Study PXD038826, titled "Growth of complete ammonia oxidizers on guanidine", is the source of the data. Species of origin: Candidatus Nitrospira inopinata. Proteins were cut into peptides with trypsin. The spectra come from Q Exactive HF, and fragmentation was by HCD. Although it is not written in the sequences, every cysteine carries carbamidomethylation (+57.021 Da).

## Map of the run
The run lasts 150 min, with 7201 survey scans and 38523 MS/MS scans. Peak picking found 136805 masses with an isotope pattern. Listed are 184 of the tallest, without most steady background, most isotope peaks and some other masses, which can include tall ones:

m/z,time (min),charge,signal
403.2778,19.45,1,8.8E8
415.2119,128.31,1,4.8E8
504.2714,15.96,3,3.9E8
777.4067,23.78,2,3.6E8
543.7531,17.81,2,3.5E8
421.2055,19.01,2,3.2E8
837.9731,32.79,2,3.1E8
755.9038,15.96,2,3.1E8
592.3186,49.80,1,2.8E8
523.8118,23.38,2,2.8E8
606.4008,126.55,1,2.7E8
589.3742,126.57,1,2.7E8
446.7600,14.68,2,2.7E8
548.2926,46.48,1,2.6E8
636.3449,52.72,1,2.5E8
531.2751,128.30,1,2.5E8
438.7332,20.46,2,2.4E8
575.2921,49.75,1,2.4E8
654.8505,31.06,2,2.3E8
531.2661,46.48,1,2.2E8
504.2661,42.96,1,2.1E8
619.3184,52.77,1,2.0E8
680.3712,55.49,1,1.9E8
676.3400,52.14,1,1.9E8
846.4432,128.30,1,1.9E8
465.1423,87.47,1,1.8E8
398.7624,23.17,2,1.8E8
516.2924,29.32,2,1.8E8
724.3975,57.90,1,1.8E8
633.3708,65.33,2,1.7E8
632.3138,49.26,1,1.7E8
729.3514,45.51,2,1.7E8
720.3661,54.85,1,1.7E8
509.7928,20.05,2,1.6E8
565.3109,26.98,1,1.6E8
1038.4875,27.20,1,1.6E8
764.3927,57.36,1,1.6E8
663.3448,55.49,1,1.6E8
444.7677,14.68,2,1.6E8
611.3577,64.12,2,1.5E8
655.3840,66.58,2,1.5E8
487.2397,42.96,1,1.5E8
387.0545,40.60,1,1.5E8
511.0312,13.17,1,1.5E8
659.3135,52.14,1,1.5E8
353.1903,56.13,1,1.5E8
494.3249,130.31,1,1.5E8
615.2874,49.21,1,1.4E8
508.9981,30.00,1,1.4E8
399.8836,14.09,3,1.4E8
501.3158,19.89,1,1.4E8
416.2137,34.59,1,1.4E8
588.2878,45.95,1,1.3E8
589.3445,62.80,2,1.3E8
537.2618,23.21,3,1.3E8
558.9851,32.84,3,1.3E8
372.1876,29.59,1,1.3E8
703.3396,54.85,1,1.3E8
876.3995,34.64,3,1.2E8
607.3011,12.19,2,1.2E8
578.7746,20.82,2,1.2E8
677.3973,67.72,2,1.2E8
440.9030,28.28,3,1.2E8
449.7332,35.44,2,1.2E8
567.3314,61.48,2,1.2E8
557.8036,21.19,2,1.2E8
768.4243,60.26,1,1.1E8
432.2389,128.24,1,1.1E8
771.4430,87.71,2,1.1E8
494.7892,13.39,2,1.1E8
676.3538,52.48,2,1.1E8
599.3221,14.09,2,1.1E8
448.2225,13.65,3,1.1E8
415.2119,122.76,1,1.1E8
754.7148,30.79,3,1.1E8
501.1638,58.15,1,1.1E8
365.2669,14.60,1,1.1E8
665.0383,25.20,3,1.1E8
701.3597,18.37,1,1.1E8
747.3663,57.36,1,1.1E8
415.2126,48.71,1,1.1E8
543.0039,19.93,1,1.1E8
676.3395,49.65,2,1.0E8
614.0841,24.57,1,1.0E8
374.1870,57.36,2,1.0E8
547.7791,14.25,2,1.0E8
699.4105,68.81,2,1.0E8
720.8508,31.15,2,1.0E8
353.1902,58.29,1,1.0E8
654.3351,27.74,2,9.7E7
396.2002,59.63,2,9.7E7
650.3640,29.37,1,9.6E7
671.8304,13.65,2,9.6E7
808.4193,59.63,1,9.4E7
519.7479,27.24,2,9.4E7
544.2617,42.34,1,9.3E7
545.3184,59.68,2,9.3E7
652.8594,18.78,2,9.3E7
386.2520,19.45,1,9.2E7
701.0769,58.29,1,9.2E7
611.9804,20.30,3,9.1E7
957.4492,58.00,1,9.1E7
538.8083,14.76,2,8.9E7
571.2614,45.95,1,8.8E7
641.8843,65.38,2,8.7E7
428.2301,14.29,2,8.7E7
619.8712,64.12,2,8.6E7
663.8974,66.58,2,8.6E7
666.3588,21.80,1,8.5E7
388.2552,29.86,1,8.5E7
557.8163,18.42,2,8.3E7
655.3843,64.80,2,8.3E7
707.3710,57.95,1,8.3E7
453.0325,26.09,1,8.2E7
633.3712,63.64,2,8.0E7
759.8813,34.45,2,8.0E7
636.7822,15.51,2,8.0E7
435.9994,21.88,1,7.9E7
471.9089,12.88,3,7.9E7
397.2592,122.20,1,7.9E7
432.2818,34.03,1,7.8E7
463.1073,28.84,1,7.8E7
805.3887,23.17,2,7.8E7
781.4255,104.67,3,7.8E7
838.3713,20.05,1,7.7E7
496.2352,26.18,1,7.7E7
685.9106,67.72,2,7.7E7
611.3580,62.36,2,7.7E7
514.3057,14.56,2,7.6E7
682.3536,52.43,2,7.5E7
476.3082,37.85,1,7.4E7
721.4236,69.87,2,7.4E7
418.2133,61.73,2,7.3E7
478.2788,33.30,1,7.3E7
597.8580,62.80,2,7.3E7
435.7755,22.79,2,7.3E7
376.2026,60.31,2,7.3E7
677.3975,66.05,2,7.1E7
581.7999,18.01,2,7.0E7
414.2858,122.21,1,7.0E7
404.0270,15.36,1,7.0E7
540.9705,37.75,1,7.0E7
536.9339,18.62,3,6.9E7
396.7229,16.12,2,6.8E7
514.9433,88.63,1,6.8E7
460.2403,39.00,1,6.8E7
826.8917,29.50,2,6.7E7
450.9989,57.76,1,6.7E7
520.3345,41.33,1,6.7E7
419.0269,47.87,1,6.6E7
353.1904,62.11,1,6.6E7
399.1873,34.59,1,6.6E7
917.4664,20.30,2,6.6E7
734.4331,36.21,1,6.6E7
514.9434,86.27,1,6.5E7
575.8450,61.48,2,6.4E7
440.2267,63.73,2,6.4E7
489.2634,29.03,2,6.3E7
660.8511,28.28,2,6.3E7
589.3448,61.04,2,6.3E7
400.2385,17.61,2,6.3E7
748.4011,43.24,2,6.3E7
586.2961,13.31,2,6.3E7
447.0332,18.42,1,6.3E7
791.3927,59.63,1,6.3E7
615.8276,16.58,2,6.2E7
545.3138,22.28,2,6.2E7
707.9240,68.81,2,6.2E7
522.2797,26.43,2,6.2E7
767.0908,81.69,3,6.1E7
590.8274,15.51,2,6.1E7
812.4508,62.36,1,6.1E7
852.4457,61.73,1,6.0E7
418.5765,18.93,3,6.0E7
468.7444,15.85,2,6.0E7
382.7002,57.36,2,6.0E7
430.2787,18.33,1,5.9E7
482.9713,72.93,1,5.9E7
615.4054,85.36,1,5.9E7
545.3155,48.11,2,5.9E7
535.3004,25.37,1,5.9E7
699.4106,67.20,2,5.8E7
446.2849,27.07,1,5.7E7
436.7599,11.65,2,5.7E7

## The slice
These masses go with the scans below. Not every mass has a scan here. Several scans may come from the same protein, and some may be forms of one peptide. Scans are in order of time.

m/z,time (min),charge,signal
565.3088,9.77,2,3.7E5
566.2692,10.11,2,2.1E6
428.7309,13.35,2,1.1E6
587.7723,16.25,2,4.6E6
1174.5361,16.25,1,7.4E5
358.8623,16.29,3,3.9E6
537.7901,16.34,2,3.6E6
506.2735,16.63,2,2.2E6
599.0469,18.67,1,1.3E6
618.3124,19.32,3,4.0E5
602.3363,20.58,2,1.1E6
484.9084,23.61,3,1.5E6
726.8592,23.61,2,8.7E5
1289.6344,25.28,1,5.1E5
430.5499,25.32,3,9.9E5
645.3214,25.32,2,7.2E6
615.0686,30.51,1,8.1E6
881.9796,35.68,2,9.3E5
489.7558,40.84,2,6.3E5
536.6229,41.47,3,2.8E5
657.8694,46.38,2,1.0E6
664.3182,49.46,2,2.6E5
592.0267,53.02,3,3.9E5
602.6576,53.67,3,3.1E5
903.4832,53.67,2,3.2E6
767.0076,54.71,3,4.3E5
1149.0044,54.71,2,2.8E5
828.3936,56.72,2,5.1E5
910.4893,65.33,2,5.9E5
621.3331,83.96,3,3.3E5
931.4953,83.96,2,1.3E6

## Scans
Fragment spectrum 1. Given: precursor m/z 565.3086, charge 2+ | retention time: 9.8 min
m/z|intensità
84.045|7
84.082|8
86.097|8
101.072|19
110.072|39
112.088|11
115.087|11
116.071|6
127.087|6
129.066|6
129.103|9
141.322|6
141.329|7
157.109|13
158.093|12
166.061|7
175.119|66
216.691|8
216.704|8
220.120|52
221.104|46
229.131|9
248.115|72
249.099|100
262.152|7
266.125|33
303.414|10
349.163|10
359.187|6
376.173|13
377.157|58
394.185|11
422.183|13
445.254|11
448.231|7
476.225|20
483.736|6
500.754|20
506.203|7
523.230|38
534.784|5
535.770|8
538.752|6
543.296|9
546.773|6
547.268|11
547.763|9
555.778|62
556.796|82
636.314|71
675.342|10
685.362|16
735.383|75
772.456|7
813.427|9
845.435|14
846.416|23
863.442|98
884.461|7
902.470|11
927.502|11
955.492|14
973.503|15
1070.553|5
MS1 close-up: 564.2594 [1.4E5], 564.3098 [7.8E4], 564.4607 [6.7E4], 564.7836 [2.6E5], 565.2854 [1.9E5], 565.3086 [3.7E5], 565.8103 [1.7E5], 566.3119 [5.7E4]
Suggested sequence: RANLTEQAAR 0.99
From: Putative Glycogen debranching enzyme (NITINOP_2710, A0A0S4L0X7, Candidatus Nitrospira)
Marked peaks: 84.045 immonium E-H2O; 86.097 immonium L/I; 101.072 immonium Q; 112.088 immonium R-NH3; 157.109 y(1)-H2O; 158.093 y(1)-NH3; 175.119 y(1); 229.131 y(2)-NH3; 445.254 y(4); 556.796 precursor-NH3++; 675.342 y(6); 685.362 b(6); 813.427 b(7); 884.461 b(8); 902.470 y(8); 927.502 a(9); 955.492 b(9); 973.503 y(9)

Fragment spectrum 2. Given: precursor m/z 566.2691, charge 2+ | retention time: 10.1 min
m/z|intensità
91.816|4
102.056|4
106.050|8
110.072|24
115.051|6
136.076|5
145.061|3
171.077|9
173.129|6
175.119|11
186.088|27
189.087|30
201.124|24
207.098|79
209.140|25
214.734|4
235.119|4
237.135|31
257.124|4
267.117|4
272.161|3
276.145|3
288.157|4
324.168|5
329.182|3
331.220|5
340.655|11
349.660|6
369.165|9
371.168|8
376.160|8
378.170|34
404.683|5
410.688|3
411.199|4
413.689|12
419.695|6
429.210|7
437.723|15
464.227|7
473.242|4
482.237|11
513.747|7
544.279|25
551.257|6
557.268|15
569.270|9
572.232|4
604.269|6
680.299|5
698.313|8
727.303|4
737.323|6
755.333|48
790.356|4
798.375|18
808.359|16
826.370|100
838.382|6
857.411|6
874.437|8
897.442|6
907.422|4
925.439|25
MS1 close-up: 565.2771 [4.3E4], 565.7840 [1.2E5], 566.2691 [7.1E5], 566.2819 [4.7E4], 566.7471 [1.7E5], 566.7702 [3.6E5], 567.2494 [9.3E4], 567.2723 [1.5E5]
Suggested sequence: HVSSASEGAVTS 0.99
From: Dihydroxy-acid dehydratase (ilvD, A0A0S4KWP5, Candidatus Nitrospira)
Marked peaks: 102.056 immonium E; 106.050 y(1); 110.072 immonium H; 173.129 int(VT-CO); 189.087 y(2)-H2O; 201.124 int(VT); 207.098 y(2); 209.140 a(2); 237.135 b(2); 272.161 int(AVT); 288.157 y(3)-H2O; 324.168 b(3); 329.182 int(GAVT); 340.655 b(7)-H2O++; 349.660 b(7)++; 369.165 b(8)-H2O++; 378.170 b(8)++; 404.683 b(9)-H2O++; 411.199 b(4); 413.689 b(9)++; 464.227 b(5)-H2O; 482.237 b(5); 513.747 b(11)++; 551.257 b(6)-H2O; 557.268 precursor-H2O++; 569.270 b(6); 680.299 b(7)-H2O; 698.313 b(7); 737.323 b(8)-H2O; 755.333 b(8); 790.356 y(9)-H2O; 798.375 a(9); 826.370 b(9); 897.442 a(10); 907.422 b(10)-H2O; 925.439 b(10)

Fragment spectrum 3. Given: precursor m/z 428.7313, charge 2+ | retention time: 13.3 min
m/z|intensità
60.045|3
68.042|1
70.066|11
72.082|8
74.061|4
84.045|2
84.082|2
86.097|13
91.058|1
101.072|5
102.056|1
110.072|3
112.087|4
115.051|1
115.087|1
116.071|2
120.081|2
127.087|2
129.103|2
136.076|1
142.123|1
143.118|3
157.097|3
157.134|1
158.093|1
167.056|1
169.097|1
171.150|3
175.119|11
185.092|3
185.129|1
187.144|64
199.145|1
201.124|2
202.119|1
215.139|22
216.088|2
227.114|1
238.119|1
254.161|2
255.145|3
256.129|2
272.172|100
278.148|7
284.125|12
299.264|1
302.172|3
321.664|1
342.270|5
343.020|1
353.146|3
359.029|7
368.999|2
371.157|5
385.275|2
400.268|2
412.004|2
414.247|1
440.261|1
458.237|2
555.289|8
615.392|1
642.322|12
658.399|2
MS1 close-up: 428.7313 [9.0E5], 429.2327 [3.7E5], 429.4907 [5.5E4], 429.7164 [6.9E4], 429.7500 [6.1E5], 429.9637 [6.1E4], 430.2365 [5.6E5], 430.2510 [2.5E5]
Suggested sequence: TLSPADPR 0.98
From: Putative Glycogen debranching enzyme (NITINOP_2710, A0A0S4L0X7, Candidatus Nitrospira)
Marked peaks: 60.045 immonium S; 70.066 immonium P; 74.061 a(1); 86.097 immonium L/I; 112.087 immonium R-NH3; 157.097 int(SP-CO); 158.093 y(1)-NH3; 169.097 int(PA); 175.119 y(1); 185.092 int(SP); 187.144 a(2); 201.124 int(LS); 215.139 b(2); 238.119 int(SPA-H2O); 254.161 y(2)-H2O; 255.145 y(2)-NH3; 256.129 int(SPA); 272.172 y(2); 278.148 y(5)++; 284.125 int(PAD); 302.172 b(3); 321.664 y(6)++; 371.157 int(SPAD); 458.237 y(4); 555.289 y(5); 642.322 y(6)

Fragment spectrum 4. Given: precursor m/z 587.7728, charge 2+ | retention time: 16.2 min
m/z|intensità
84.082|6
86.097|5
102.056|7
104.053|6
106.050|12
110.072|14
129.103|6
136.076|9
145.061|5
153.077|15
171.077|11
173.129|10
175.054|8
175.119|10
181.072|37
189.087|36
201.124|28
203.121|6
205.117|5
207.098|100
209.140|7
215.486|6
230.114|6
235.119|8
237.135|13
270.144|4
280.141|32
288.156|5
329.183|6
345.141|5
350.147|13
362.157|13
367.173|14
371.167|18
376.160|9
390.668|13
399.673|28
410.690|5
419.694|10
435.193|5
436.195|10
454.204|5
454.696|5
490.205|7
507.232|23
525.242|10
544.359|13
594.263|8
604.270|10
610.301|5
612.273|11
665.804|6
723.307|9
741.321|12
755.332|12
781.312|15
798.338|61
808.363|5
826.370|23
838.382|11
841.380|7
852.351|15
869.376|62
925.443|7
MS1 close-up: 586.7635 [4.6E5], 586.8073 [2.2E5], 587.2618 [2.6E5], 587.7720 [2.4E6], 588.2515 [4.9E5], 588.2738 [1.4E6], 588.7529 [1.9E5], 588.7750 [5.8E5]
Against scan 2, the neutral mass is about 43.01 Da heavier. Recurring here: scan 2's y(1) and y(2). Shifted by that mass: scan 2's b(2) to 280.141, b(3) to 367.173, b(4) to 454.204, b(5) to 525.242, b(6) to 612.273.
Suggested sequence: (carb)-HVSSASEGAVTS 0.90
From: Dihydroxy-acid dehydratase (ilvD, A0A0S4KWP5, Candidatus Nitrospira)
Marked peaks: 102.056 immonium E; 106.050 y(1); 110.072 immonium H; 153.077 a(1); 173.129 int(VT-CO); 181.072 b(1); 189.087 y(2)-H2O; 201.124 int(VT); 207.098 y(2); 280.141 b(2); 288.156 y(3)-H2O; 329.183 int(GAVT); 345.141 int(ASEG); 362.157 b(7)-H2O++; 367.173 b(3); 371.167 b(7)++; 390.668 b(8)-H2O++; 399.673 b(8)++; 435.193 b(9)++; 436.195 b(4)-H2O; 454.204 b(4); 507.232 b(5)-H2O; 525.242 b(5); 594.263 b(6)-H2O; 612.273 b(6); 723.307 b(7)-H2O; 741.321 b(7); 798.338 b(8); 808.363 y(9); 841.380 a(9); 869.376 b(9)

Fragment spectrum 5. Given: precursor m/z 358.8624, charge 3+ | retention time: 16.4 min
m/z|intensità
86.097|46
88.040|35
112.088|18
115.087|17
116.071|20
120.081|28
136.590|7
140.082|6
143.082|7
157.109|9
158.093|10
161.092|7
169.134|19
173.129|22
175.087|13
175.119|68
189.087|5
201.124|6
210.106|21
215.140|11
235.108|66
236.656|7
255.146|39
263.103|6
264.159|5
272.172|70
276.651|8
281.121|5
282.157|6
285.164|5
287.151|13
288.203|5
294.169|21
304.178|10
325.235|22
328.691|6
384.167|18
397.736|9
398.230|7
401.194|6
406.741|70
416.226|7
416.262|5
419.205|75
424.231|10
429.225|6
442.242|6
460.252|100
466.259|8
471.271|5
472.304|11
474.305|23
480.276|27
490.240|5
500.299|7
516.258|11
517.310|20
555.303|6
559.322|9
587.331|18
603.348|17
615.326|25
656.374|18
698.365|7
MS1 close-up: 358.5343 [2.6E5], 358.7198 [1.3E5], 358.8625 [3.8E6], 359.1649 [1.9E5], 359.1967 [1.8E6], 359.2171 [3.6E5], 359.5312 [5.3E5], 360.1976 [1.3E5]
Suggested sequence: DFRPVTSPR 0.99
From: Putative dioxygenase VC_1345 (NITINOP_0952, A0A0S4KNI7, Candidatus Nitrospira)
Marked peaks: 88.040 a(1); 112.088 immonium R-NH3; 120.081 immonium F; 136.590 y(2)++; 157.109 y(1)-H2O; 158.093 y(1)-NH3; 161.092 int(TS-CO); 173.129 int(VT-CO); 175.119 y(1); 189.087 int(TS); 201.124 int(VT); 210.106 b(3)++; 235.108 a(2); 255.146 y(2)-NH3; 263.103 b(2); 272.172 y(2); 304.178 int(FR); 328.691 y(6)++; 397.736 y(7)-H2O++; 398.230 y(7)-NH3++; 401.194 b(3)-H2O; 406.741 y(7)++; 419.205 b(3); 442.242 y(4)-H2O; 460.252 y(4); 471.271 y(8)-H2O++; 480.276 y(8)++; 500.299 int(FRPV); 516.258 b(4); 559.322 y(5); 587.331 a(5); 615.326 b(5); 656.374 y(6); 698.365 b(6)-H2O

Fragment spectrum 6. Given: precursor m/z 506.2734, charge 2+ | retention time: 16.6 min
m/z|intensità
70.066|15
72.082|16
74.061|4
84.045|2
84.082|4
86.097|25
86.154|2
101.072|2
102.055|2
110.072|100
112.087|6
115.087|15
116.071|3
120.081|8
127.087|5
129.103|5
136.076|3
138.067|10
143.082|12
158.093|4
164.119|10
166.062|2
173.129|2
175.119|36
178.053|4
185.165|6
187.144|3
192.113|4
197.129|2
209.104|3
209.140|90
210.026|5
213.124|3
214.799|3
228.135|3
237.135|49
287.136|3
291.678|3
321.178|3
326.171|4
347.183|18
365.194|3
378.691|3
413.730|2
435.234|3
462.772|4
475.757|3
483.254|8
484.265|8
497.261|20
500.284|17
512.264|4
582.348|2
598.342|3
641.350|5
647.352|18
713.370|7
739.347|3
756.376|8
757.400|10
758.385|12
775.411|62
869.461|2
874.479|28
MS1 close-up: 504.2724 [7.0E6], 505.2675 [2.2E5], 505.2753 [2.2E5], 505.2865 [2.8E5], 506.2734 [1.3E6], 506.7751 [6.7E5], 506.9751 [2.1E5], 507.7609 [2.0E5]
Suggested sequence: HVQFPVER 0.99
From: Putative Glycogen debranching enzyme (NITINOP_2710, A0A0S4L0X7, Candidatus Nitrospira)
Marked peaks: 70.066 immonium P; 72.082 immonium V; 84.045 immonium E-H2O; 101.072 immonium Q; 102.055 immonium E; 110.072 immonium H; 112.087 immonium R-NH3; 120.081 immonium F; 158.093 y(1)-NH3; 175.119 y(1); 197.129 int(PV); 209.140 a(2); 228.135 int(VQ); 237.135 b(2); 287.136 y(2)-NH3; 326.171 int(PVE); 347.183 b(3)-H2O; 365.194 b(3); 483.254 y(4)-NH3; 484.265 a(4); 500.284 y(4); 512.264 b(4); 647.352 y(5); 757.400 y(6)-H2O; 758.385 y(6)-NH3; 775.411 y(6); 874.479 y(7)

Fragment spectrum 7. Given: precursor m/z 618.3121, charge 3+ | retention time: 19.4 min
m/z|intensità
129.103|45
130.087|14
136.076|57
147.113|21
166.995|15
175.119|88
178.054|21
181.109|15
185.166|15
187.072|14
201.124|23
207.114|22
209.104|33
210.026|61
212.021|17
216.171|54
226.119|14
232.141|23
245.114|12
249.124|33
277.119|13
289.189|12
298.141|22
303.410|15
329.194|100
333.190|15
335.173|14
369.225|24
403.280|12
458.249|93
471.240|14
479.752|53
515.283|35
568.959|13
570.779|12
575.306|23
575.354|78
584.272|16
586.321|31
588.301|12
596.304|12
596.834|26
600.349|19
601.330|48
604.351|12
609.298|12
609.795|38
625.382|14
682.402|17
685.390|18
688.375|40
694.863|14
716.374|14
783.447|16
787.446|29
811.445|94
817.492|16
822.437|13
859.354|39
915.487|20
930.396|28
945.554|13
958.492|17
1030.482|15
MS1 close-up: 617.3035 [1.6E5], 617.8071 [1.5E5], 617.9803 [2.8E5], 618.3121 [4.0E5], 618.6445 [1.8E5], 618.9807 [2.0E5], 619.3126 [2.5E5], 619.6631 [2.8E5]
Suggested sequence: FSGATHGLMAGHVAPEAAK as its M+1 isotope 0.90
From: Dihydroxy-acid dehydratase (ilvD, A0A0S4KWP5, Candidatus Nitrospira)
Marked peaks: 129.103 y(1)-H2O; 130.087 y(1)-NH3; 147.113 y(1); 201.124 y(2)-NH3; 207.114 a(2); 289.189 y(3); 515.283 y(5); 568.959 y(18)+++; 584.272 b(12)++; 586.321 y(6); 685.390 y(7); 694.863 y(14)++; 1030.482 b(11)

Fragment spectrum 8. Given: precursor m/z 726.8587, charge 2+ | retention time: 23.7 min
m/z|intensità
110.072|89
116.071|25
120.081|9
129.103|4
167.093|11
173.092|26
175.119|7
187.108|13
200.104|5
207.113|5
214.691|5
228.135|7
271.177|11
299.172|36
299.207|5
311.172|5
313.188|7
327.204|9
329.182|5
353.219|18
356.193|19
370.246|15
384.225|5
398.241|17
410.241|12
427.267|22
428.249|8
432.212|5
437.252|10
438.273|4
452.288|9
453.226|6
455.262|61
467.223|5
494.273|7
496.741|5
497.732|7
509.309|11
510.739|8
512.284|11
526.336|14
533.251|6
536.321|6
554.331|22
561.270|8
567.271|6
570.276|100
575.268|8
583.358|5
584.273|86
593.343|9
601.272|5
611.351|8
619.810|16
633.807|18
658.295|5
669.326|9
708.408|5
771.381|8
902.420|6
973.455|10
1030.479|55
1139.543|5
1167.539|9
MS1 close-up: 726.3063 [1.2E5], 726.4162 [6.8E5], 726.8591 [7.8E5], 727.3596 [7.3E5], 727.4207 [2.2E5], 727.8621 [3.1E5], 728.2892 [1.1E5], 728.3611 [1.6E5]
Suggested sequence: FSGATHGLMAGHVAP 0.99
From: Dihydroxy-acid dehydratase (ilvD, A0A0S4KWP5, Candidatus Nitrospira)
Marked peaks: 110.072 immonium H; 116.071 y(1); 120.081 immonium F; 187.108 y(2); 207.113 a(2); 575.268 b(12)-H2O++; 584.273 b(12)++; 601.272 b(6); 633.807 b(13)++; 658.295 b(7); 669.326 b(14)++; 771.381 b(8); 902.420 b(9); 973.455 b(10); 1030.479 b(11); 1139.543 a(12); 1167.539 b(12)

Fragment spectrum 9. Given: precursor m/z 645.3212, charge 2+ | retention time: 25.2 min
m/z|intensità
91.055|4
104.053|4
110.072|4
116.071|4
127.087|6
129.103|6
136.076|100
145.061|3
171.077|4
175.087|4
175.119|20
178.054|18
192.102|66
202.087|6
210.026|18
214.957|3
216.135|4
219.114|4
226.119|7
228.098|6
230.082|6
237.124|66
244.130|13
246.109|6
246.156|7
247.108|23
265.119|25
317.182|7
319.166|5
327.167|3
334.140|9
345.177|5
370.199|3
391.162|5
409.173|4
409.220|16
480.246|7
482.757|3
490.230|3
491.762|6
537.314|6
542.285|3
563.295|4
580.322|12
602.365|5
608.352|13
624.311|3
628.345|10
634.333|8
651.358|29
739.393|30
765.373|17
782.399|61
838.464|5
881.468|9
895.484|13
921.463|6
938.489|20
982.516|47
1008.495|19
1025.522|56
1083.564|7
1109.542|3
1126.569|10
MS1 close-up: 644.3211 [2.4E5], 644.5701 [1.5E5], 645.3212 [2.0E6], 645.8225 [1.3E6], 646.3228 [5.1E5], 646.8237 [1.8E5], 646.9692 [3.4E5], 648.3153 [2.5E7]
Suggested sequence: YTSGVMAK(carb)YAR 0.90
From: Dihydroxy-acid dehydratase (ilvD, A0A0S4KWP5, Candidatus Nitrospira)
Marked peaks: 104.053 immonium M; 136.076 immonium Y; 145.061 int(SG); 175.119 y(1); 226.119 int(SGV-H2O); 228.098 int(TSG-H2O); 237.124 a(2); 244.130 int(SGV); 246.109 int(TSG); 246.156 y(2); 247.108 b(2)-H2O; 265.119 b(2); 334.140 b(3)-H2O; 345.177 int(TSGV); 391.162 b(4)-H2O; 409.173 b(4); 409.220 y(3); 490.230 b(5)-H2O; 563.295 y(4)-NH3; 580.322 y(4); 634.333 y(5)-NH3; 651.358 y(5); 765.373 y(6)-NH3; 782.399 y(6); 881.468 y(7); 921.463 y(8)-NH3; 938.489 y(8); 1008.495 y(9)-NH3; 1025.522 y(9); 1109.542 y(10)-NH3; 1126.569 y(10)

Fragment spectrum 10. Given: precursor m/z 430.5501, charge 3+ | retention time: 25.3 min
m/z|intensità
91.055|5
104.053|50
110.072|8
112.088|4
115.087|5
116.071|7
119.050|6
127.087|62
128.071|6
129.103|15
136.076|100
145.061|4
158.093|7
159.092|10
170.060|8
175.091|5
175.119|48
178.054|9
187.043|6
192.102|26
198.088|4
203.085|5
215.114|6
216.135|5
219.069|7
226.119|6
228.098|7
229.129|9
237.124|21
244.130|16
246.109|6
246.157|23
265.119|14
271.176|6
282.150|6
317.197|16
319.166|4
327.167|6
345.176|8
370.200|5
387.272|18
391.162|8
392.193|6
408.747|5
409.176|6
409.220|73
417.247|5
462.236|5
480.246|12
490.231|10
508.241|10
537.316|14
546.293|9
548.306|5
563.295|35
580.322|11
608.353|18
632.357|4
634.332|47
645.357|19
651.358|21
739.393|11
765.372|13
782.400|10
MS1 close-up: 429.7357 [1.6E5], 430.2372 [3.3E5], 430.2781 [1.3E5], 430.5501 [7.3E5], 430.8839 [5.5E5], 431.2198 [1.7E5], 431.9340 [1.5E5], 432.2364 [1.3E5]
Same neutral mass as scan 9, at another charge and at about the same time. Recurring here: scan 9's b(2), b(4), y(1), y(2), y(3), y(4), y(5) and y(6).
Suggested sequence: YTSGVMAK(carb)YAR 0.90
From: Dihydroxy-acid dehydratase (ilvD, A0A0S4KWP5, Candidatus Nitrospira)
Marked peaks: 104.053 immonium M; 112.088 immonium R-NH3; 136.076 immonium Y; 145.061 int(SG); 158.093 y(1)-NH3; 175.091 int(MA-CO); 175.119 y(1); 203.085 int(MA); 226.119 int(SGV-H2O); 228.098 int(TSG-H2O); 229.129 y(2)-NH3; 237.124 a(2); 244.130 int(SGV); 246.109 int(TSG); 246.157 y(2); 265.119 b(2); 282.150 y(4)-NH3++; 345.176 int(TSGV); 391.162 b(4)-H2O; 392.193 y(3)-NH3; 409.176 b(4); 409.220 y(3); 480.246 a(5); 490.231 b(5)-H2O; 508.241 b(5); 563.295 y(4)-NH3; 580.322 y(4); 634.332 y(5)-NH3; 651.358 y(5); 765.372 y(6)-NH3; 782.400 y(6)

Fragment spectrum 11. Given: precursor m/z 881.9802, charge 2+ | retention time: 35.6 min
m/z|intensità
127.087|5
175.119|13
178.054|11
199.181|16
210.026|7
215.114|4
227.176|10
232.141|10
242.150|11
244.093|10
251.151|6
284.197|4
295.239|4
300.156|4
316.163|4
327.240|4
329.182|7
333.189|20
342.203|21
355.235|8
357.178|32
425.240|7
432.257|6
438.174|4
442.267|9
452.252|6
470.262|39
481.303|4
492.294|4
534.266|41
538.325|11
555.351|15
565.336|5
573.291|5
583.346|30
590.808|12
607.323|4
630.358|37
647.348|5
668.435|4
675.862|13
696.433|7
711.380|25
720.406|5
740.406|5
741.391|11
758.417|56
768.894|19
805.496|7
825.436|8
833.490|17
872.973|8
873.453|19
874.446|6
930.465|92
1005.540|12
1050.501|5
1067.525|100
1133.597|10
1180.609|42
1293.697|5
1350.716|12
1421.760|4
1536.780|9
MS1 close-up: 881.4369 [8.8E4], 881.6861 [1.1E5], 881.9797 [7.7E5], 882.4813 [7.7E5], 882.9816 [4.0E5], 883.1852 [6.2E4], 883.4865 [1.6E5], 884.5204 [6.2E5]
Suggested sequence: LLDAGLLHGDQPTVTGR 0.99
From: Dihydroxy-acid dehydratase (ilvD, A0A0S4KWP5, Candidatus Nitrospira)
Marked peaks: 175.119 y(1); 199.181 a(2); 215.114 y(2)-NH3; 227.176 b(2); 232.141 y(2); 242.150 int(AGL); 244.093 int(DQ); 251.151 int(LH); 284.197 int(GLL); 300.156 int(LDA); 316.163 y(3)-NH3; 333.189 y(3); 342.203 b(3); 355.235 int(AGLL); 357.178 int(LDAG); 432.257 y(4); 438.174 int(HGDQ); 442.267 a(5); 452.252 b(5)-H2O; 470.262 b(5); 534.266 y(10)++; 555.351 a(6); 565.336 b(6)-H2O; 583.346 b(6); 590.808 y(11)++; 630.358 y(6); 647.348 y(12)++; 668.435 a(7); 675.862 y(13)++; 696.433 b(7); 711.380 y(14)++; 740.406 y(7)-H2O; 741.391 y(7)-NH3; 758.417 y(7); 768.894 y(15)++; 805.496 a(8); 825.436 y(16)++; 833.490 b(8); 872.973 precursor-H2O++; 930.465 y(9); 1005.540 b(10); 1050.501 y(10)-NH3; 1067.525 y(10); 1133.597 b(11); 1180.609 y(11); 1293.697 y(12); 1350.716 y(13); 1421.760 y(14); 1536.780 y(15)

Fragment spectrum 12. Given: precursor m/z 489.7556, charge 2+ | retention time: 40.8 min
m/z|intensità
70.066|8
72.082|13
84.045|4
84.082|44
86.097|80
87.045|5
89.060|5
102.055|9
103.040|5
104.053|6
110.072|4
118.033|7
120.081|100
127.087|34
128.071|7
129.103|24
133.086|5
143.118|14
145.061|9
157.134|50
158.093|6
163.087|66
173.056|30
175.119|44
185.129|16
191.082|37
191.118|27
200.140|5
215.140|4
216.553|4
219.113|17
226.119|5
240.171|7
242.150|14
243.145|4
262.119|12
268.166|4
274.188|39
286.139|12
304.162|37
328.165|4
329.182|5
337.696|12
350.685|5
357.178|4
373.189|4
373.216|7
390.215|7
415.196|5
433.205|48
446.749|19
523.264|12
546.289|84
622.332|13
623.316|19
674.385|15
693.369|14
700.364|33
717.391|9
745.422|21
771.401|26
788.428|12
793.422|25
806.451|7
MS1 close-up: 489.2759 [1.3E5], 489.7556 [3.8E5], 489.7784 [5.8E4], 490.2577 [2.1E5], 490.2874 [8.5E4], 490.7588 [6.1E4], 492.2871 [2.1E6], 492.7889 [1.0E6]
Suggested sequence: (carb)-ELAVNSFR 0.65
From: Putative Glycogen debranching enzyme (NITINOP_2710, A0A0S4L0X7, Candidatus Nitrospira), if the peptide is right
Marked peaks: 72.082 immonium V; 84.045 immonium E-H2O; 86.097 immonium L/I; 102.055 immonium E; 120.081 immonium F; 145.061 a(1); 158.093 y(1)-NH3; 173.056 b(1); 175.119 y(1); 286.139 b(2); 329.182 a(3); 357.178 b(3); 523.264 y(4); 622.332 y(5); 693.369 y(6); 806.451 y(7)

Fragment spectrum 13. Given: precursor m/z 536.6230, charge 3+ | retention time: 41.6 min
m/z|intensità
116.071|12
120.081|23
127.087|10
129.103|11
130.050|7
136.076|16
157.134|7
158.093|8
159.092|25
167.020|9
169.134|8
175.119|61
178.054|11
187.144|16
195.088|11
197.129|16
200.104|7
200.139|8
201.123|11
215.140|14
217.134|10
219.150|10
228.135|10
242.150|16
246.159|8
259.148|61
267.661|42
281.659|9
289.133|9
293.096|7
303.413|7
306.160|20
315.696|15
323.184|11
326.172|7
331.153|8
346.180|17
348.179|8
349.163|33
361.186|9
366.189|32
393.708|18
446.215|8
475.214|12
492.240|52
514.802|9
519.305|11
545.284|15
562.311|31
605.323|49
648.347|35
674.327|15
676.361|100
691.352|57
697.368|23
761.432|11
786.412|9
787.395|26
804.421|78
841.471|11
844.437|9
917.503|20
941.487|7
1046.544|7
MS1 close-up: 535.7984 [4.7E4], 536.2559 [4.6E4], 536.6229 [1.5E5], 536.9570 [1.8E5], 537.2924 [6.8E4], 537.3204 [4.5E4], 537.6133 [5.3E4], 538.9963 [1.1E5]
Suggested sequence: HGK(carb)PVEIQALWMR 0.90
From: Putative Glycogen debranching enzyme (NITINOP_2710, A0A0S4L0X7, Candidatus Nitrospira)
Marked peaks: 158.093 y(1)-NH3; 159.092 immonium W; 169.134 int(PV-CO); 175.119 y(1); 195.088 b(2); 197.129 int(PV); 200.104 int(QA); 242.150 int(IQ); 281.659 b(5)++; 289.133 y(2)-NH3; 306.160 y(2); 326.172 int(PVE); 346.180 b(6)++; 348.179 b(3)-H2O; 349.163 b(3)-NH3; 366.189 b(3); 446.215 b(4)-NH3; 475.214 y(3)-NH3; 492.240 y(3); 545.284 b(5)-NH3; 562.311 b(5); 605.323 y(4); 674.327 b(6)-NH3; 676.361 y(5); 691.352 b(6); 917.503 y(7); 1046.544 y(8)

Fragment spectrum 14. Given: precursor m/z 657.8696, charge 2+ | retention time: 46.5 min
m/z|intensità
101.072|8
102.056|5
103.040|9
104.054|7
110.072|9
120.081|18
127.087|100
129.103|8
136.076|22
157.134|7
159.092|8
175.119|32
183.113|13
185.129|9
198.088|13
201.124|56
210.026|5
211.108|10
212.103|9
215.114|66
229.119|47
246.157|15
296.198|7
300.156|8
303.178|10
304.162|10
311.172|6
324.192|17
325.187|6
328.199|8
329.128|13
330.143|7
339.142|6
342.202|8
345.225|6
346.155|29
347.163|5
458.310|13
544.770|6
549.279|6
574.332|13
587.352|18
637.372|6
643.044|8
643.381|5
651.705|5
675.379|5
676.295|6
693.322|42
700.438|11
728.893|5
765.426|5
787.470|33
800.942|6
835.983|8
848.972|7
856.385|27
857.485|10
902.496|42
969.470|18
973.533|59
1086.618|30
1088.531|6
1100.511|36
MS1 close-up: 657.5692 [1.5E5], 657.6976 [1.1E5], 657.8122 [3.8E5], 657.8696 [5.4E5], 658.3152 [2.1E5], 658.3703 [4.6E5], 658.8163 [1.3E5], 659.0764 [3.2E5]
Suggested sequence: EVIADSIELVAR 0.99
From: Dihydroxy-acid dehydratase (ilvD, A0A0S4KWP5, Candidatus Nitrospira)
Marked peaks: 102.056 a(1); 175.119 y(1); 201.124 a(2); 211.108 b(2)-H2O; 229.119 b(2); 246.157 y(2); 300.156 int(IAD); 324.192 b(3)-H2O; 328.199 y(3)-NH3; 342.202 b(3); 345.225 y(3); 458.310 y(4); 587.352 y(5); 700.438 y(6); 787.470 y(7); 902.496 y(8); 973.533 y(9); 1086.618 y(10)

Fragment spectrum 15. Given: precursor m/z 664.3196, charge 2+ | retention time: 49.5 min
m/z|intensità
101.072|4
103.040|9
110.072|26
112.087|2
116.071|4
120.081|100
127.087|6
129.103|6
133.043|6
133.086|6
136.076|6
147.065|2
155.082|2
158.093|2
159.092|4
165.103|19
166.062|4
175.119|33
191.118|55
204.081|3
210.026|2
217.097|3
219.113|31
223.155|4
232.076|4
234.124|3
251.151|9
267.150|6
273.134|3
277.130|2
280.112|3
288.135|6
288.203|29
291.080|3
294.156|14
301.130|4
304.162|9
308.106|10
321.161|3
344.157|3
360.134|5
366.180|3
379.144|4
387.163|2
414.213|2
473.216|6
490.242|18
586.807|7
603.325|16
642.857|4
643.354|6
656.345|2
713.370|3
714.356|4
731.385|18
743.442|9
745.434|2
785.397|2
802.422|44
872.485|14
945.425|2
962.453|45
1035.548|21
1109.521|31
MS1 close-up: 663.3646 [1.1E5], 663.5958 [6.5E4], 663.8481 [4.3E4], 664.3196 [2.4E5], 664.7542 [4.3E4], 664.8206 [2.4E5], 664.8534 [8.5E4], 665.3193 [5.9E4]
Suggested sequence: AFFCAQLWER 0.99
From: Putative dioxygenase VC_1345 (NITINOP_0952, A0A0S4KNI7, Candidatus Nitrospira)
Marked peaks: 101.072 immonium Q; 112.087 immonium R-NH3; 120.081 immonium F; 133.043 immonium C(cam); 158.093 y(1)-NH3; 159.092 immonium W; 175.119 y(1); 191.118 a(2); 204.081 int(CA-CO); 219.113 b(2); 232.076 int(CA); 280.112 int(FC-CO); 304.162 y(2); 308.106 int(FC); 360.134 int(CAQ); 366.180 b(3); 379.144 int(FCA); 473.216 y(3)-NH3; 490.242 y(3); 603.325 y(4); 713.370 y(5)-H2O; 714.356 y(5)-NH3; 731.385 y(5); 785.397 y(6)-NH3; 802.422 y(6); 945.425 y(7)-NH3; 962.453 y(7); 1109.521 y(8)

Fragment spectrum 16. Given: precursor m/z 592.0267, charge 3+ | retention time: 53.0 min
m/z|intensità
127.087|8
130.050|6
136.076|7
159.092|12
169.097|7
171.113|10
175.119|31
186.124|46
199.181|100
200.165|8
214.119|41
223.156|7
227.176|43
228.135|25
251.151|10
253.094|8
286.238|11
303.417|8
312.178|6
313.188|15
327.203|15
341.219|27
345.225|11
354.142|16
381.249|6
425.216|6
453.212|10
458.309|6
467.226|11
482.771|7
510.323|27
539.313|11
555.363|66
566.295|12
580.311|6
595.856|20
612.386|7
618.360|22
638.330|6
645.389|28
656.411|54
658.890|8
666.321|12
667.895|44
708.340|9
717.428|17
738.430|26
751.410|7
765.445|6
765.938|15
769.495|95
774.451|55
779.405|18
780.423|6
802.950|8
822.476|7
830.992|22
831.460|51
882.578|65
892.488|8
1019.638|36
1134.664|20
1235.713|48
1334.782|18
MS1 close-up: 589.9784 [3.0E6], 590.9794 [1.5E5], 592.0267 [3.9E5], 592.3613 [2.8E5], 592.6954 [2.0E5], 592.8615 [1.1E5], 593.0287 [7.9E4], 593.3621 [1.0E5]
Suggested sequence: ILNVVTDHLLTPIGLR 0.99
From: Putative Glycogen debranching enzyme (NITINOP_2710, A0A0S4L0X7, Candidatus Nitrospira)
Marked peaks: 171.113 int(IG); 175.119 y(1); 186.124 int(NV-CO); 199.181 a(2); 214.119 int(NV); 223.156 int(HL-CO); 227.176 b(2); 228.135 int(LN); 251.151 int(HL); 253.094 int(DH); 313.188 int(NVV); 327.203 int(LNV); 341.219 b(3); 345.225 y(3); 354.142 int(TDH); 381.249 int(PIGL); 453.212 int(VTDH); 458.309 y(4); 467.226 int(TDHL); 510.323 y(9)++; 555.363 y(5); 618.360 y(11)++; 656.411 y(6); 658.890 b(12)++; 667.895 y(12)++; 717.428 y(13)++; 765.445 y(14)-H2O++; 765.938 y(14)-NH3++; 769.495 y(7); 774.451 y(14)++; 822.476 y(15)-NH3++; 830.992 y(15)++; 882.578 y(8); 892.488 b(8); 1019.638 y(9); 1134.664 y(10); 1235.713 y(11); 1334.782 y(12)

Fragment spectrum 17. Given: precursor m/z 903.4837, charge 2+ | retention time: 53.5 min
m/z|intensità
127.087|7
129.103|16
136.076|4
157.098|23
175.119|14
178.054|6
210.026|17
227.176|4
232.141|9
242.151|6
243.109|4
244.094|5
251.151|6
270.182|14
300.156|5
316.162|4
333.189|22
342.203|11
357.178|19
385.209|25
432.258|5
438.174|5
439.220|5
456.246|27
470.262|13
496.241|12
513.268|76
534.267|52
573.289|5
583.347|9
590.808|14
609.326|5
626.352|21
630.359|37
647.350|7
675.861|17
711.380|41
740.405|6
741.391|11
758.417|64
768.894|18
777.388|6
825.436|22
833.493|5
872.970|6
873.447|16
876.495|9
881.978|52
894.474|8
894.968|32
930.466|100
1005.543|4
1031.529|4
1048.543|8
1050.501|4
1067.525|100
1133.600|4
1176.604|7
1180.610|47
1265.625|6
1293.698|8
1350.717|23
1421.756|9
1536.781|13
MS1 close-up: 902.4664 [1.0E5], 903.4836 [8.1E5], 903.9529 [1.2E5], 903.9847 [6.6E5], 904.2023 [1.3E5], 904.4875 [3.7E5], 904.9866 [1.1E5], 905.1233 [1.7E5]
Compared with scan 11, the neutral mass is about 43.01 Da heavier. The peaks in common include that scan's y(12)++, y(13), y(13)++, y(14), y(14)++, y(15), y(15)++ and y(16)++. Moved by the same mass: that scan's b(2) to 270.182, b(3) to 385.209, b(5) to 513.268, b(6) to 626.352, b(8) to 876.495.
Suggested sequence: (carb)-LLDAGLLHGDQPTVTGR 0.75
From: Dihydroxy-acid dehydratase (ilvD, A0A0S4KWP5, Candidatus Nitrospira), if the peptide is right
Marked peaks: 129.103 a(1); 157.098 b(1); 175.119 y(1); 227.176 int(LL); 232.141 y(2); 242.151 int(AGL); 244.094 int(DQ); 251.151 int(LH); 270.182 b(2); 300.156 int(LDA); 316.162 y(3)-NH3; 333.189 y(3); 357.178 int(LDAG); 385.209 b(3); 432.258 y(4); 438.174 int(HGDQ); 456.246 b(4); 513.268 b(5); 534.267 y(10)++; 590.808 y(11)++; 626.352 b(6); 630.359 y(6); 647.350 y(12)++; 675.861 y(13)++; 711.380 y(14)++; 740.405 y(7)-H2O; 741.391 y(7)-NH3; 758.417 y(7); 768.894 y(15)++; 825.436 y(16)++; 873.447 y(8); 876.495 b(8); 894.474 precursor-H2O++; 894.968 precursor-NH3++; 930.466 y(9); 1048.543 b(10); 1050.501 y(10)-NH3; 1067.525 y(10); 1176.604 b(11); 1180.610 y(11); 1293.698 y(12); 1350.717 y(13); 1421.756 y(14); 1536.781 y(15)

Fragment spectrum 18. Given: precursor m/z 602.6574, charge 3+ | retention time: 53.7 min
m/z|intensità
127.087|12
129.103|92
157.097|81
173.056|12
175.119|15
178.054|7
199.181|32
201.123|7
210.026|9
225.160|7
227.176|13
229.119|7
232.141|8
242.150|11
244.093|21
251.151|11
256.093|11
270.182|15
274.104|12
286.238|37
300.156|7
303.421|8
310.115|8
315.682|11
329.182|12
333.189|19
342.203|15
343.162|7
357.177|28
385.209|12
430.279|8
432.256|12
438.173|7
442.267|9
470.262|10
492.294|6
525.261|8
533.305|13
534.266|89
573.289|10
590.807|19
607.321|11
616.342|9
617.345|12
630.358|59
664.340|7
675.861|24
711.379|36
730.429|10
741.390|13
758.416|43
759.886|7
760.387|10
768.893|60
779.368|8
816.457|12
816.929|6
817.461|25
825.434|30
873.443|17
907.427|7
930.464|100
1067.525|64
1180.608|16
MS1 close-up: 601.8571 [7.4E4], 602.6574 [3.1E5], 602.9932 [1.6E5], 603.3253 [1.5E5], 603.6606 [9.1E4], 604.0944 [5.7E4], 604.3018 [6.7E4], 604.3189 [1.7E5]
Relative to scan 11, this peptide measures about 43.00 Da heavier. The peaks in common include that scan's y(10), y(10)++, y(11), y(11)++, y(13)++, y(14)++, y(15)++ and y(16)++. Shifted by that mass: scan 11's b(2) to 270.182, b(3) to 385.209.
Suggested sequence: (carb)-LLDAGLLHGDQPTVTGR 0.85
From: Dihydroxy-acid dehydratase (ilvD, A0A0S4KWP5, Candidatus Nitrospira)
Marked peaks: 129.103 a(1); 157.097 b(1); 173.056 int(GD); 175.119 y(1); 199.181 int(LL-CO); 201.123 int(TV); 227.176 int(LL); 229.119 int(LD); 232.141 y(2); 242.150 int(AGL); 244.093 int(DQ); 251.151 int(LH); 270.182 b(2); 300.156 int(LDA); 310.115 int(HGD); 315.682 y(6)++; 333.189 y(3); 357.177 int(LDAG); 385.209 b(3); 432.256 y(4); 438.173 int(HGDQ); 525.261 y(10)-H2O++; 533.305 y(5); 534.266 y(10)++; 590.807 y(11)++; 630.358 y(6); 675.861 y(13)++; 711.379 y(14)++; 741.390 y(7)-NH3; 758.416 y(7); 759.886 y(15)-H2O++; 760.387 y(15)-NH3++; 768.893 y(15)++; 816.929 y(16)-NH3++; 825.434 y(16)++; 873.443 y(8); 930.464 y(9); 1067.525 y(10); 1180.608 y(11)

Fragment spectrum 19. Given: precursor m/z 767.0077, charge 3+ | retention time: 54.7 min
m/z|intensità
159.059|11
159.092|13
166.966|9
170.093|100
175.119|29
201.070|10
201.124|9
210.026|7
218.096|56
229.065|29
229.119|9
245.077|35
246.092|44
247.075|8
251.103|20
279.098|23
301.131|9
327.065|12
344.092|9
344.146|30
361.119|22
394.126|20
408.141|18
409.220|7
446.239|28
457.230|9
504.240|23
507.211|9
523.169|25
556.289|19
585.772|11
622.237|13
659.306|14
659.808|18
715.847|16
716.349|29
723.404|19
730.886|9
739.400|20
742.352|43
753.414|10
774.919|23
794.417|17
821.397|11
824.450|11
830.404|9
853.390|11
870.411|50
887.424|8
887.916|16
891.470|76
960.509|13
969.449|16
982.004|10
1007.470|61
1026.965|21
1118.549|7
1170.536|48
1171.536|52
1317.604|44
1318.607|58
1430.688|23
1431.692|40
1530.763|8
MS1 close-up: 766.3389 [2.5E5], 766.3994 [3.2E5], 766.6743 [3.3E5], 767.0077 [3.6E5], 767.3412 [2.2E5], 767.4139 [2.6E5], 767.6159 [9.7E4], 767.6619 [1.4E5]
Suggested sequence: NMDYDEVLFYHQGEFFSR as its M+2 isotope 0.99
From: Putative dioxygenase VC_1345 (NITINOP_0952, A0A0S4KNI7, Candidatus Nitrospira)
Marked peaks: 175.119 y(1); 218.096 a(2); 229.065 b(2)-NH3; 246.092 b(2); 344.092 b(3)-NH3; 344.146 int(DEV); 361.119 b(3); 394.126 int(DYD); 408.141 int(YDE); 409.220 y(3); 457.230 int(DEVL); 504.240 y(8)++; 507.211 int(YDEV); 523.169 int(DYDE); 556.289 y(4); 585.772 y(9)++; 659.306 y(10)++; 659.808 y(10)++ iso1; 715.847 y(11)++; 716.349 y(11)++ iso1; 742.352 y(6); 821.397 y(13)-NH3++; 853.390 y(7)-NH3; 870.411 y(7); 887.424 y(14)++; 1007.470 y(8); 1170.536 y(9); 1171.536 y(9) iso1; 1317.604 y(10); 1318.607 y(10) iso1; 1430.688 y(11); 1431.692 y(11) iso1

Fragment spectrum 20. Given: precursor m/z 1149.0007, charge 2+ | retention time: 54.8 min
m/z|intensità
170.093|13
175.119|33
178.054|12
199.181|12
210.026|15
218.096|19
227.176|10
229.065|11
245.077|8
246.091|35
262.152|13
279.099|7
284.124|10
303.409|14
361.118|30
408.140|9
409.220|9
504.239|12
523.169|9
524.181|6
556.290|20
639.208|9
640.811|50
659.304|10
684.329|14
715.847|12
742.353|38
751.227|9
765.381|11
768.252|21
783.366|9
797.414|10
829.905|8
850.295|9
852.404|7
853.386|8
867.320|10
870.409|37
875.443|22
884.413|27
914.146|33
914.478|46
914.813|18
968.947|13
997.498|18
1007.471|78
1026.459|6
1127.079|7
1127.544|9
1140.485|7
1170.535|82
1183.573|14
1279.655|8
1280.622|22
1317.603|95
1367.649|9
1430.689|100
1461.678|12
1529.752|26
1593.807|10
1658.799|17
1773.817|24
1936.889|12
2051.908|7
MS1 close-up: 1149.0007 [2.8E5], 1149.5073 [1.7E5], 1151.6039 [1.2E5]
Suggested sequence: NMDYDEVLFYHQGEFFSR 0.99
From: Putative dioxygenase VC_1345 (NITINOP_0952, A0A0S4KNI7, Candidatus Nitrospira)
Marked peaks: 175.119 y(1); 218.096 a(2); 229.065 b(2)-NH3; 245.077 int(DE); 246.091 b(2); 262.152 y(2); 279.099 int(DY); 361.118 b(3); 408.140 int(YDE); 409.220 y(3); 523.169 int(DYDE); 524.181 b(4); 556.290 y(4); 639.208 b(5); 659.304 y(10)++; 715.847 y(11)++; 742.353 y(6); 751.227 b(6)-NH3; 765.381 y(12)++; 768.252 b(6); 829.905 y(13)++; 850.295 b(7)-NH3; 852.404 y(7)-H2O; 853.386 y(7)-NH3; 867.320 b(7); 870.409 y(7); 968.947 y(15)++; 1007.471 y(8); 1026.459 y(16)++; 1140.485 precursor-NH3++; 1170.535 y(9); 1317.603 y(10); 1430.689 y(11); 1529.752 y(12); 1658.799 y(13); 1773.817 y(14); 1936.889 y(15); 2051.908 y(16)

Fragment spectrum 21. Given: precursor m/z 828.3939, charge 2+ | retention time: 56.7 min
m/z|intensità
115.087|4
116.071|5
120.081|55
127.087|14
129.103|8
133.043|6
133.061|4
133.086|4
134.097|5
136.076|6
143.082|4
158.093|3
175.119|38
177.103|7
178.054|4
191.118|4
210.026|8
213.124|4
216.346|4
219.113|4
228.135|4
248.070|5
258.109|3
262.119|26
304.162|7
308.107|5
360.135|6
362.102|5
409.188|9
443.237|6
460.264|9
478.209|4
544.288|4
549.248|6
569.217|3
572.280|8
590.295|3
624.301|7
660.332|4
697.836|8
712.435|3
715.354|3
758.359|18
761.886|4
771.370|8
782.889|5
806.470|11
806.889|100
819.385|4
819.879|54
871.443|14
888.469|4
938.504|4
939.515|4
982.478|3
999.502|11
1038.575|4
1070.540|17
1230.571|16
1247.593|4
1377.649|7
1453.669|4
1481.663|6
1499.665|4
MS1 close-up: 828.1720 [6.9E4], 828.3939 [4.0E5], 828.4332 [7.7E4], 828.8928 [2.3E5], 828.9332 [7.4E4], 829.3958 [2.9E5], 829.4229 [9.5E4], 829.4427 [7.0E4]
Suggested sequence: (carb)-AFFCAQLWERER 0.90
From: Putative dioxygenase VC_1345 (NITINOP_0952, A0A0S4KNI7, Candidatus Nitrospira)
Marked peaks: 120.081 immonium F; 133.043 immonium C(cam); 158.093 y(1)-NH3; 175.119 y(1); 262.119 b(2); 304.162 y(2); 308.107 int(FC); 360.135 int(CAQ); 409.188 b(3); 443.237 y(3)-NH3; 460.264 y(3); 544.288 y(8)++; 569.217 b(4); 572.280 y(4)-NH3; 624.301 y(9)++; 697.836 y(10)++; 758.359 y(5)-NH3; 771.370 y(11)++; 819.385 precursor-H2O++; 819.879 precursor-NH3++; 871.443 y(6)-NH3; 888.469 y(6); 999.502 y(7)-NH3; 1070.540 y(8)-NH3; 1230.571 y(9)-NH3; 1247.593 y(9); 1377.649 y(10)-NH3; 1453.669 a(11); 1481.663 b(11)

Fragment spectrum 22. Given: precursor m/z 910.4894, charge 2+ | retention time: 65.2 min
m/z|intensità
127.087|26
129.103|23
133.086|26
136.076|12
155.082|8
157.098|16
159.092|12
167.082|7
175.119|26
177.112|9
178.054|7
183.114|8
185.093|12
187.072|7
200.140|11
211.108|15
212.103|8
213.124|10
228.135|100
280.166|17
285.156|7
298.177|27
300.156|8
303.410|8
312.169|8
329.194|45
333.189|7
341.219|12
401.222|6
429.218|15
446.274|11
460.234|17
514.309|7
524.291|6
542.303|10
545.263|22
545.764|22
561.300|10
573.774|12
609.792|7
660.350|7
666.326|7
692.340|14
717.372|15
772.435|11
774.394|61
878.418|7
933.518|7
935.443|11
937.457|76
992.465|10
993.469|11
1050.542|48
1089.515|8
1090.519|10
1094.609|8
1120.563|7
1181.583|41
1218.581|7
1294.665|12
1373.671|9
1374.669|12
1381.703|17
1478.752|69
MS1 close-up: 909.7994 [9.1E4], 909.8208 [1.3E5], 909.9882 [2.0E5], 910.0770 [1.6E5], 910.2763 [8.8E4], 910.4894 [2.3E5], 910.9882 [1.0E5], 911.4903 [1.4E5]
Suggested sequence: LNLPSLMLYGGSIMPGR as its M+1 isotope 0.99
From: Dihydroxy-acid dehydratase (ilvD, A0A0S4KWP5, Candidatus Nitrospira)
Marked peaks: 127.087 int(PG-CO); 136.076 immonium Y; 155.082 int(PG); 157.098 int(PS-CO); 167.082 int(PS-H2O); 175.119 y(1); 185.093 int(PS); 200.140 a(2); 211.108 b(2)-NH3; 228.135 b(2); 280.166 int(LPS-H2O); 298.177 int(LPS); 312.169 y(3)-NH3; 329.194 y(3); 341.219 b(3); 429.218 int(PSLM); 460.234 y(4); 542.303 int(PSLML); 660.350 y(6); 717.372 y(7); 774.394 y(8); 937.457 y(9); 1050.542 y(10); 1181.583 y(11); 1294.665 y(12); 1381.703 y(13); 1478.752 y(14)

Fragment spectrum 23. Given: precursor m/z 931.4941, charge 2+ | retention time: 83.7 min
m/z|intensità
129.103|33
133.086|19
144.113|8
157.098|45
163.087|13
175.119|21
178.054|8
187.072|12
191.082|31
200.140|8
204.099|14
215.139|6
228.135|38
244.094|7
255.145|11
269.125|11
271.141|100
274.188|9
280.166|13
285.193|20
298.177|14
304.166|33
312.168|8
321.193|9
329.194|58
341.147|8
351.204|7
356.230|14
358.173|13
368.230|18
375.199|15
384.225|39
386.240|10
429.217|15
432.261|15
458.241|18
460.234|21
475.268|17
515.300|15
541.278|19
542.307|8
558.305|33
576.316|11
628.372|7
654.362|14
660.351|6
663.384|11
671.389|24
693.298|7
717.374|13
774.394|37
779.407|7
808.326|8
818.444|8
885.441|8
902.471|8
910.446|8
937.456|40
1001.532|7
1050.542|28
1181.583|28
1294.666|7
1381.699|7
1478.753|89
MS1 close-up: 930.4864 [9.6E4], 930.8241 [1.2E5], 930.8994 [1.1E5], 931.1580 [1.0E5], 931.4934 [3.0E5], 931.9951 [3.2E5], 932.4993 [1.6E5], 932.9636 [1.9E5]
Suggested sequence: (carb)-LNLPSLMLYGGSIMPGR 0.90
From: Dihydroxy-acid dehydratase (ilvD, A0A0S4KWP5, Candidatus Nitrospira)
Marked peaks: 129.103 a(1); 157.098 b(1); 175.119 y(1); 200.140 int(NL-CO); 228.135 int(NL); 271.141 b(2); 280.166 int(LPS-H2O); 298.177 int(LPS); 312.168 y(3)-NH3; 329.194 y(3); 356.230 a(3); 384.225 b(3); 429.217 int(PSLM); 460.234 y(4); 660.351 y(6); 663.384 b(6)-H2O; 717.374 y(7); 774.394 y(8); 937.456 y(9); 1050.542 y(10); 1181.583 y(11); 1294.666 y(12); 1381.699 y(13); 1478.753 y(14)

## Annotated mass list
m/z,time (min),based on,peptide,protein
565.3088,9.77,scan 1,RANLTEQAAR,Putative Glycogen debranching enzyme (A0A0S4L0X7)
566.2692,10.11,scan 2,HVSSASEGAVTS,ilvD
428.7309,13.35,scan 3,TLSPADPR,Putative Glycogen debranching enzyme (A0A0S4L0X7)
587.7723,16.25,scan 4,(carb)-HVSSASEGAVTS,ilvD
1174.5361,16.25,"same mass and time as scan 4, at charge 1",(carb)-HVSSASEGAVTS,ilvD
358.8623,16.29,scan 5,DFRPVTSPR,Putative dioxygenase VC_1345 (A0A0S4KNI7)
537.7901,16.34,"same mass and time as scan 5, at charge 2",DFRPVTSPR,Putative dioxygenase VC_1345 (A0A0S4KNI7)
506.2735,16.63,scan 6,HVQFPVER,Putative Glycogen debranching enzyme (A0A0S4L0X7)
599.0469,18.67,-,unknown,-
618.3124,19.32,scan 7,FSGATHGLMAGHVAPEAAK as its M+1 isotope,ilvD
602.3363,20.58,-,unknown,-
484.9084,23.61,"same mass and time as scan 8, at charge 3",FSGATHGLMAGHVAP,ilvD
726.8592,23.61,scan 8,FSGATHGLMAGHVAP,ilvD
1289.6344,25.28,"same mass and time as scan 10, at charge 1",YTSGVMAK(carb)YAR,ilvD
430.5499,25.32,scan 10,YTSGVMAK(carb)YAR,ilvD
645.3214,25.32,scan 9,YTSGVMAK(carb)YAR,ilvD
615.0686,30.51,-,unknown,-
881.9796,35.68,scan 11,LLDAGLLHGDQPTVTGR,ilvD
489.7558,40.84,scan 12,(carb)-ELAVNSFR (uncertain),"Putative Glycogen debranching enzyme (A0A0S4L0X7), if the peptide is right"
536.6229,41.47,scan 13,HGK(carb)PVEIQALWMR,Putative Glycogen debranching enzyme (A0A0S4L0X7)
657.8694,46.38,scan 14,EVIADSIELVAR,ilvD
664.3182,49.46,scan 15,AFFCAQLWER,Putative dioxygenase VC_1345 (A0A0S4KNI7)
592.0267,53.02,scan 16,ILNVVTDHLLTPIGLR,Putative Glycogen debranching enzyme (A0A0S4L0X7)
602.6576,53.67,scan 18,(carb)-LLDAGLLHGDQPTVTGR,ilvD
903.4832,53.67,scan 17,(carb)-LLDAGLLHGDQPTVTGR (uncertain),"ilvD, if the peptide is right"
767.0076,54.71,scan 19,NMDYDEVLFYHQGEFFSR as its M+2 isotope,Putative dioxygenase VC_1345 (A0A0S4KNI7)
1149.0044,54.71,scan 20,NMDYDEVLFYHQGEFFSR,Putative dioxygenase VC_1345 (A0A0S4KNI7)
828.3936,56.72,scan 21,(carb)-AFFCAQLWERER,Putative dioxygenase VC_1345 (A0A0S4KNI7)
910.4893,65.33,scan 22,LNLPSLMLYGGSIMPGR as its M+1 isotope,ilvD
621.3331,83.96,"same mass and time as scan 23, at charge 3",(carb)-LNLPSLMLYGGSIMPGR,ilvD
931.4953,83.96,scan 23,(carb)-LNLPSLMLYGGSIMPGR,ilvD

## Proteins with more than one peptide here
- Scans 1, 3, 6, 13 and 16: 5 peptides of Putative Glycogen debranching enzyme (NITINOP_2710, A0A0S4L0X7, Candidatus Nitrospira). These scans cover residues 210-217, 268-277, 444-456 and 537-560 of its 663 residues. Scan 12 may belong here too.
- Scans 2, 4, 7, 8, 9, 10, 11, 14, 18, 22 and 23: 7 peptides of Dihydroxy-acid dehydratase (ilvD, A0A0S4KWP5, Candidatus Nitrospira). These scans cover residues 101-112, 139-155, 333-349, 472-490 and 535-557 of its 557 residues. Scan 17 may belong here too.
- Scans 5, 15, 19, 20 and 21: 4 peptides of Putative dioxygenase VC_1345 (NITINOP_0952, A0A0S4KNI7, Candidatus Nitrospira). These scans cover residues 58-69, 236-244 and 285-302 of its 369 residues.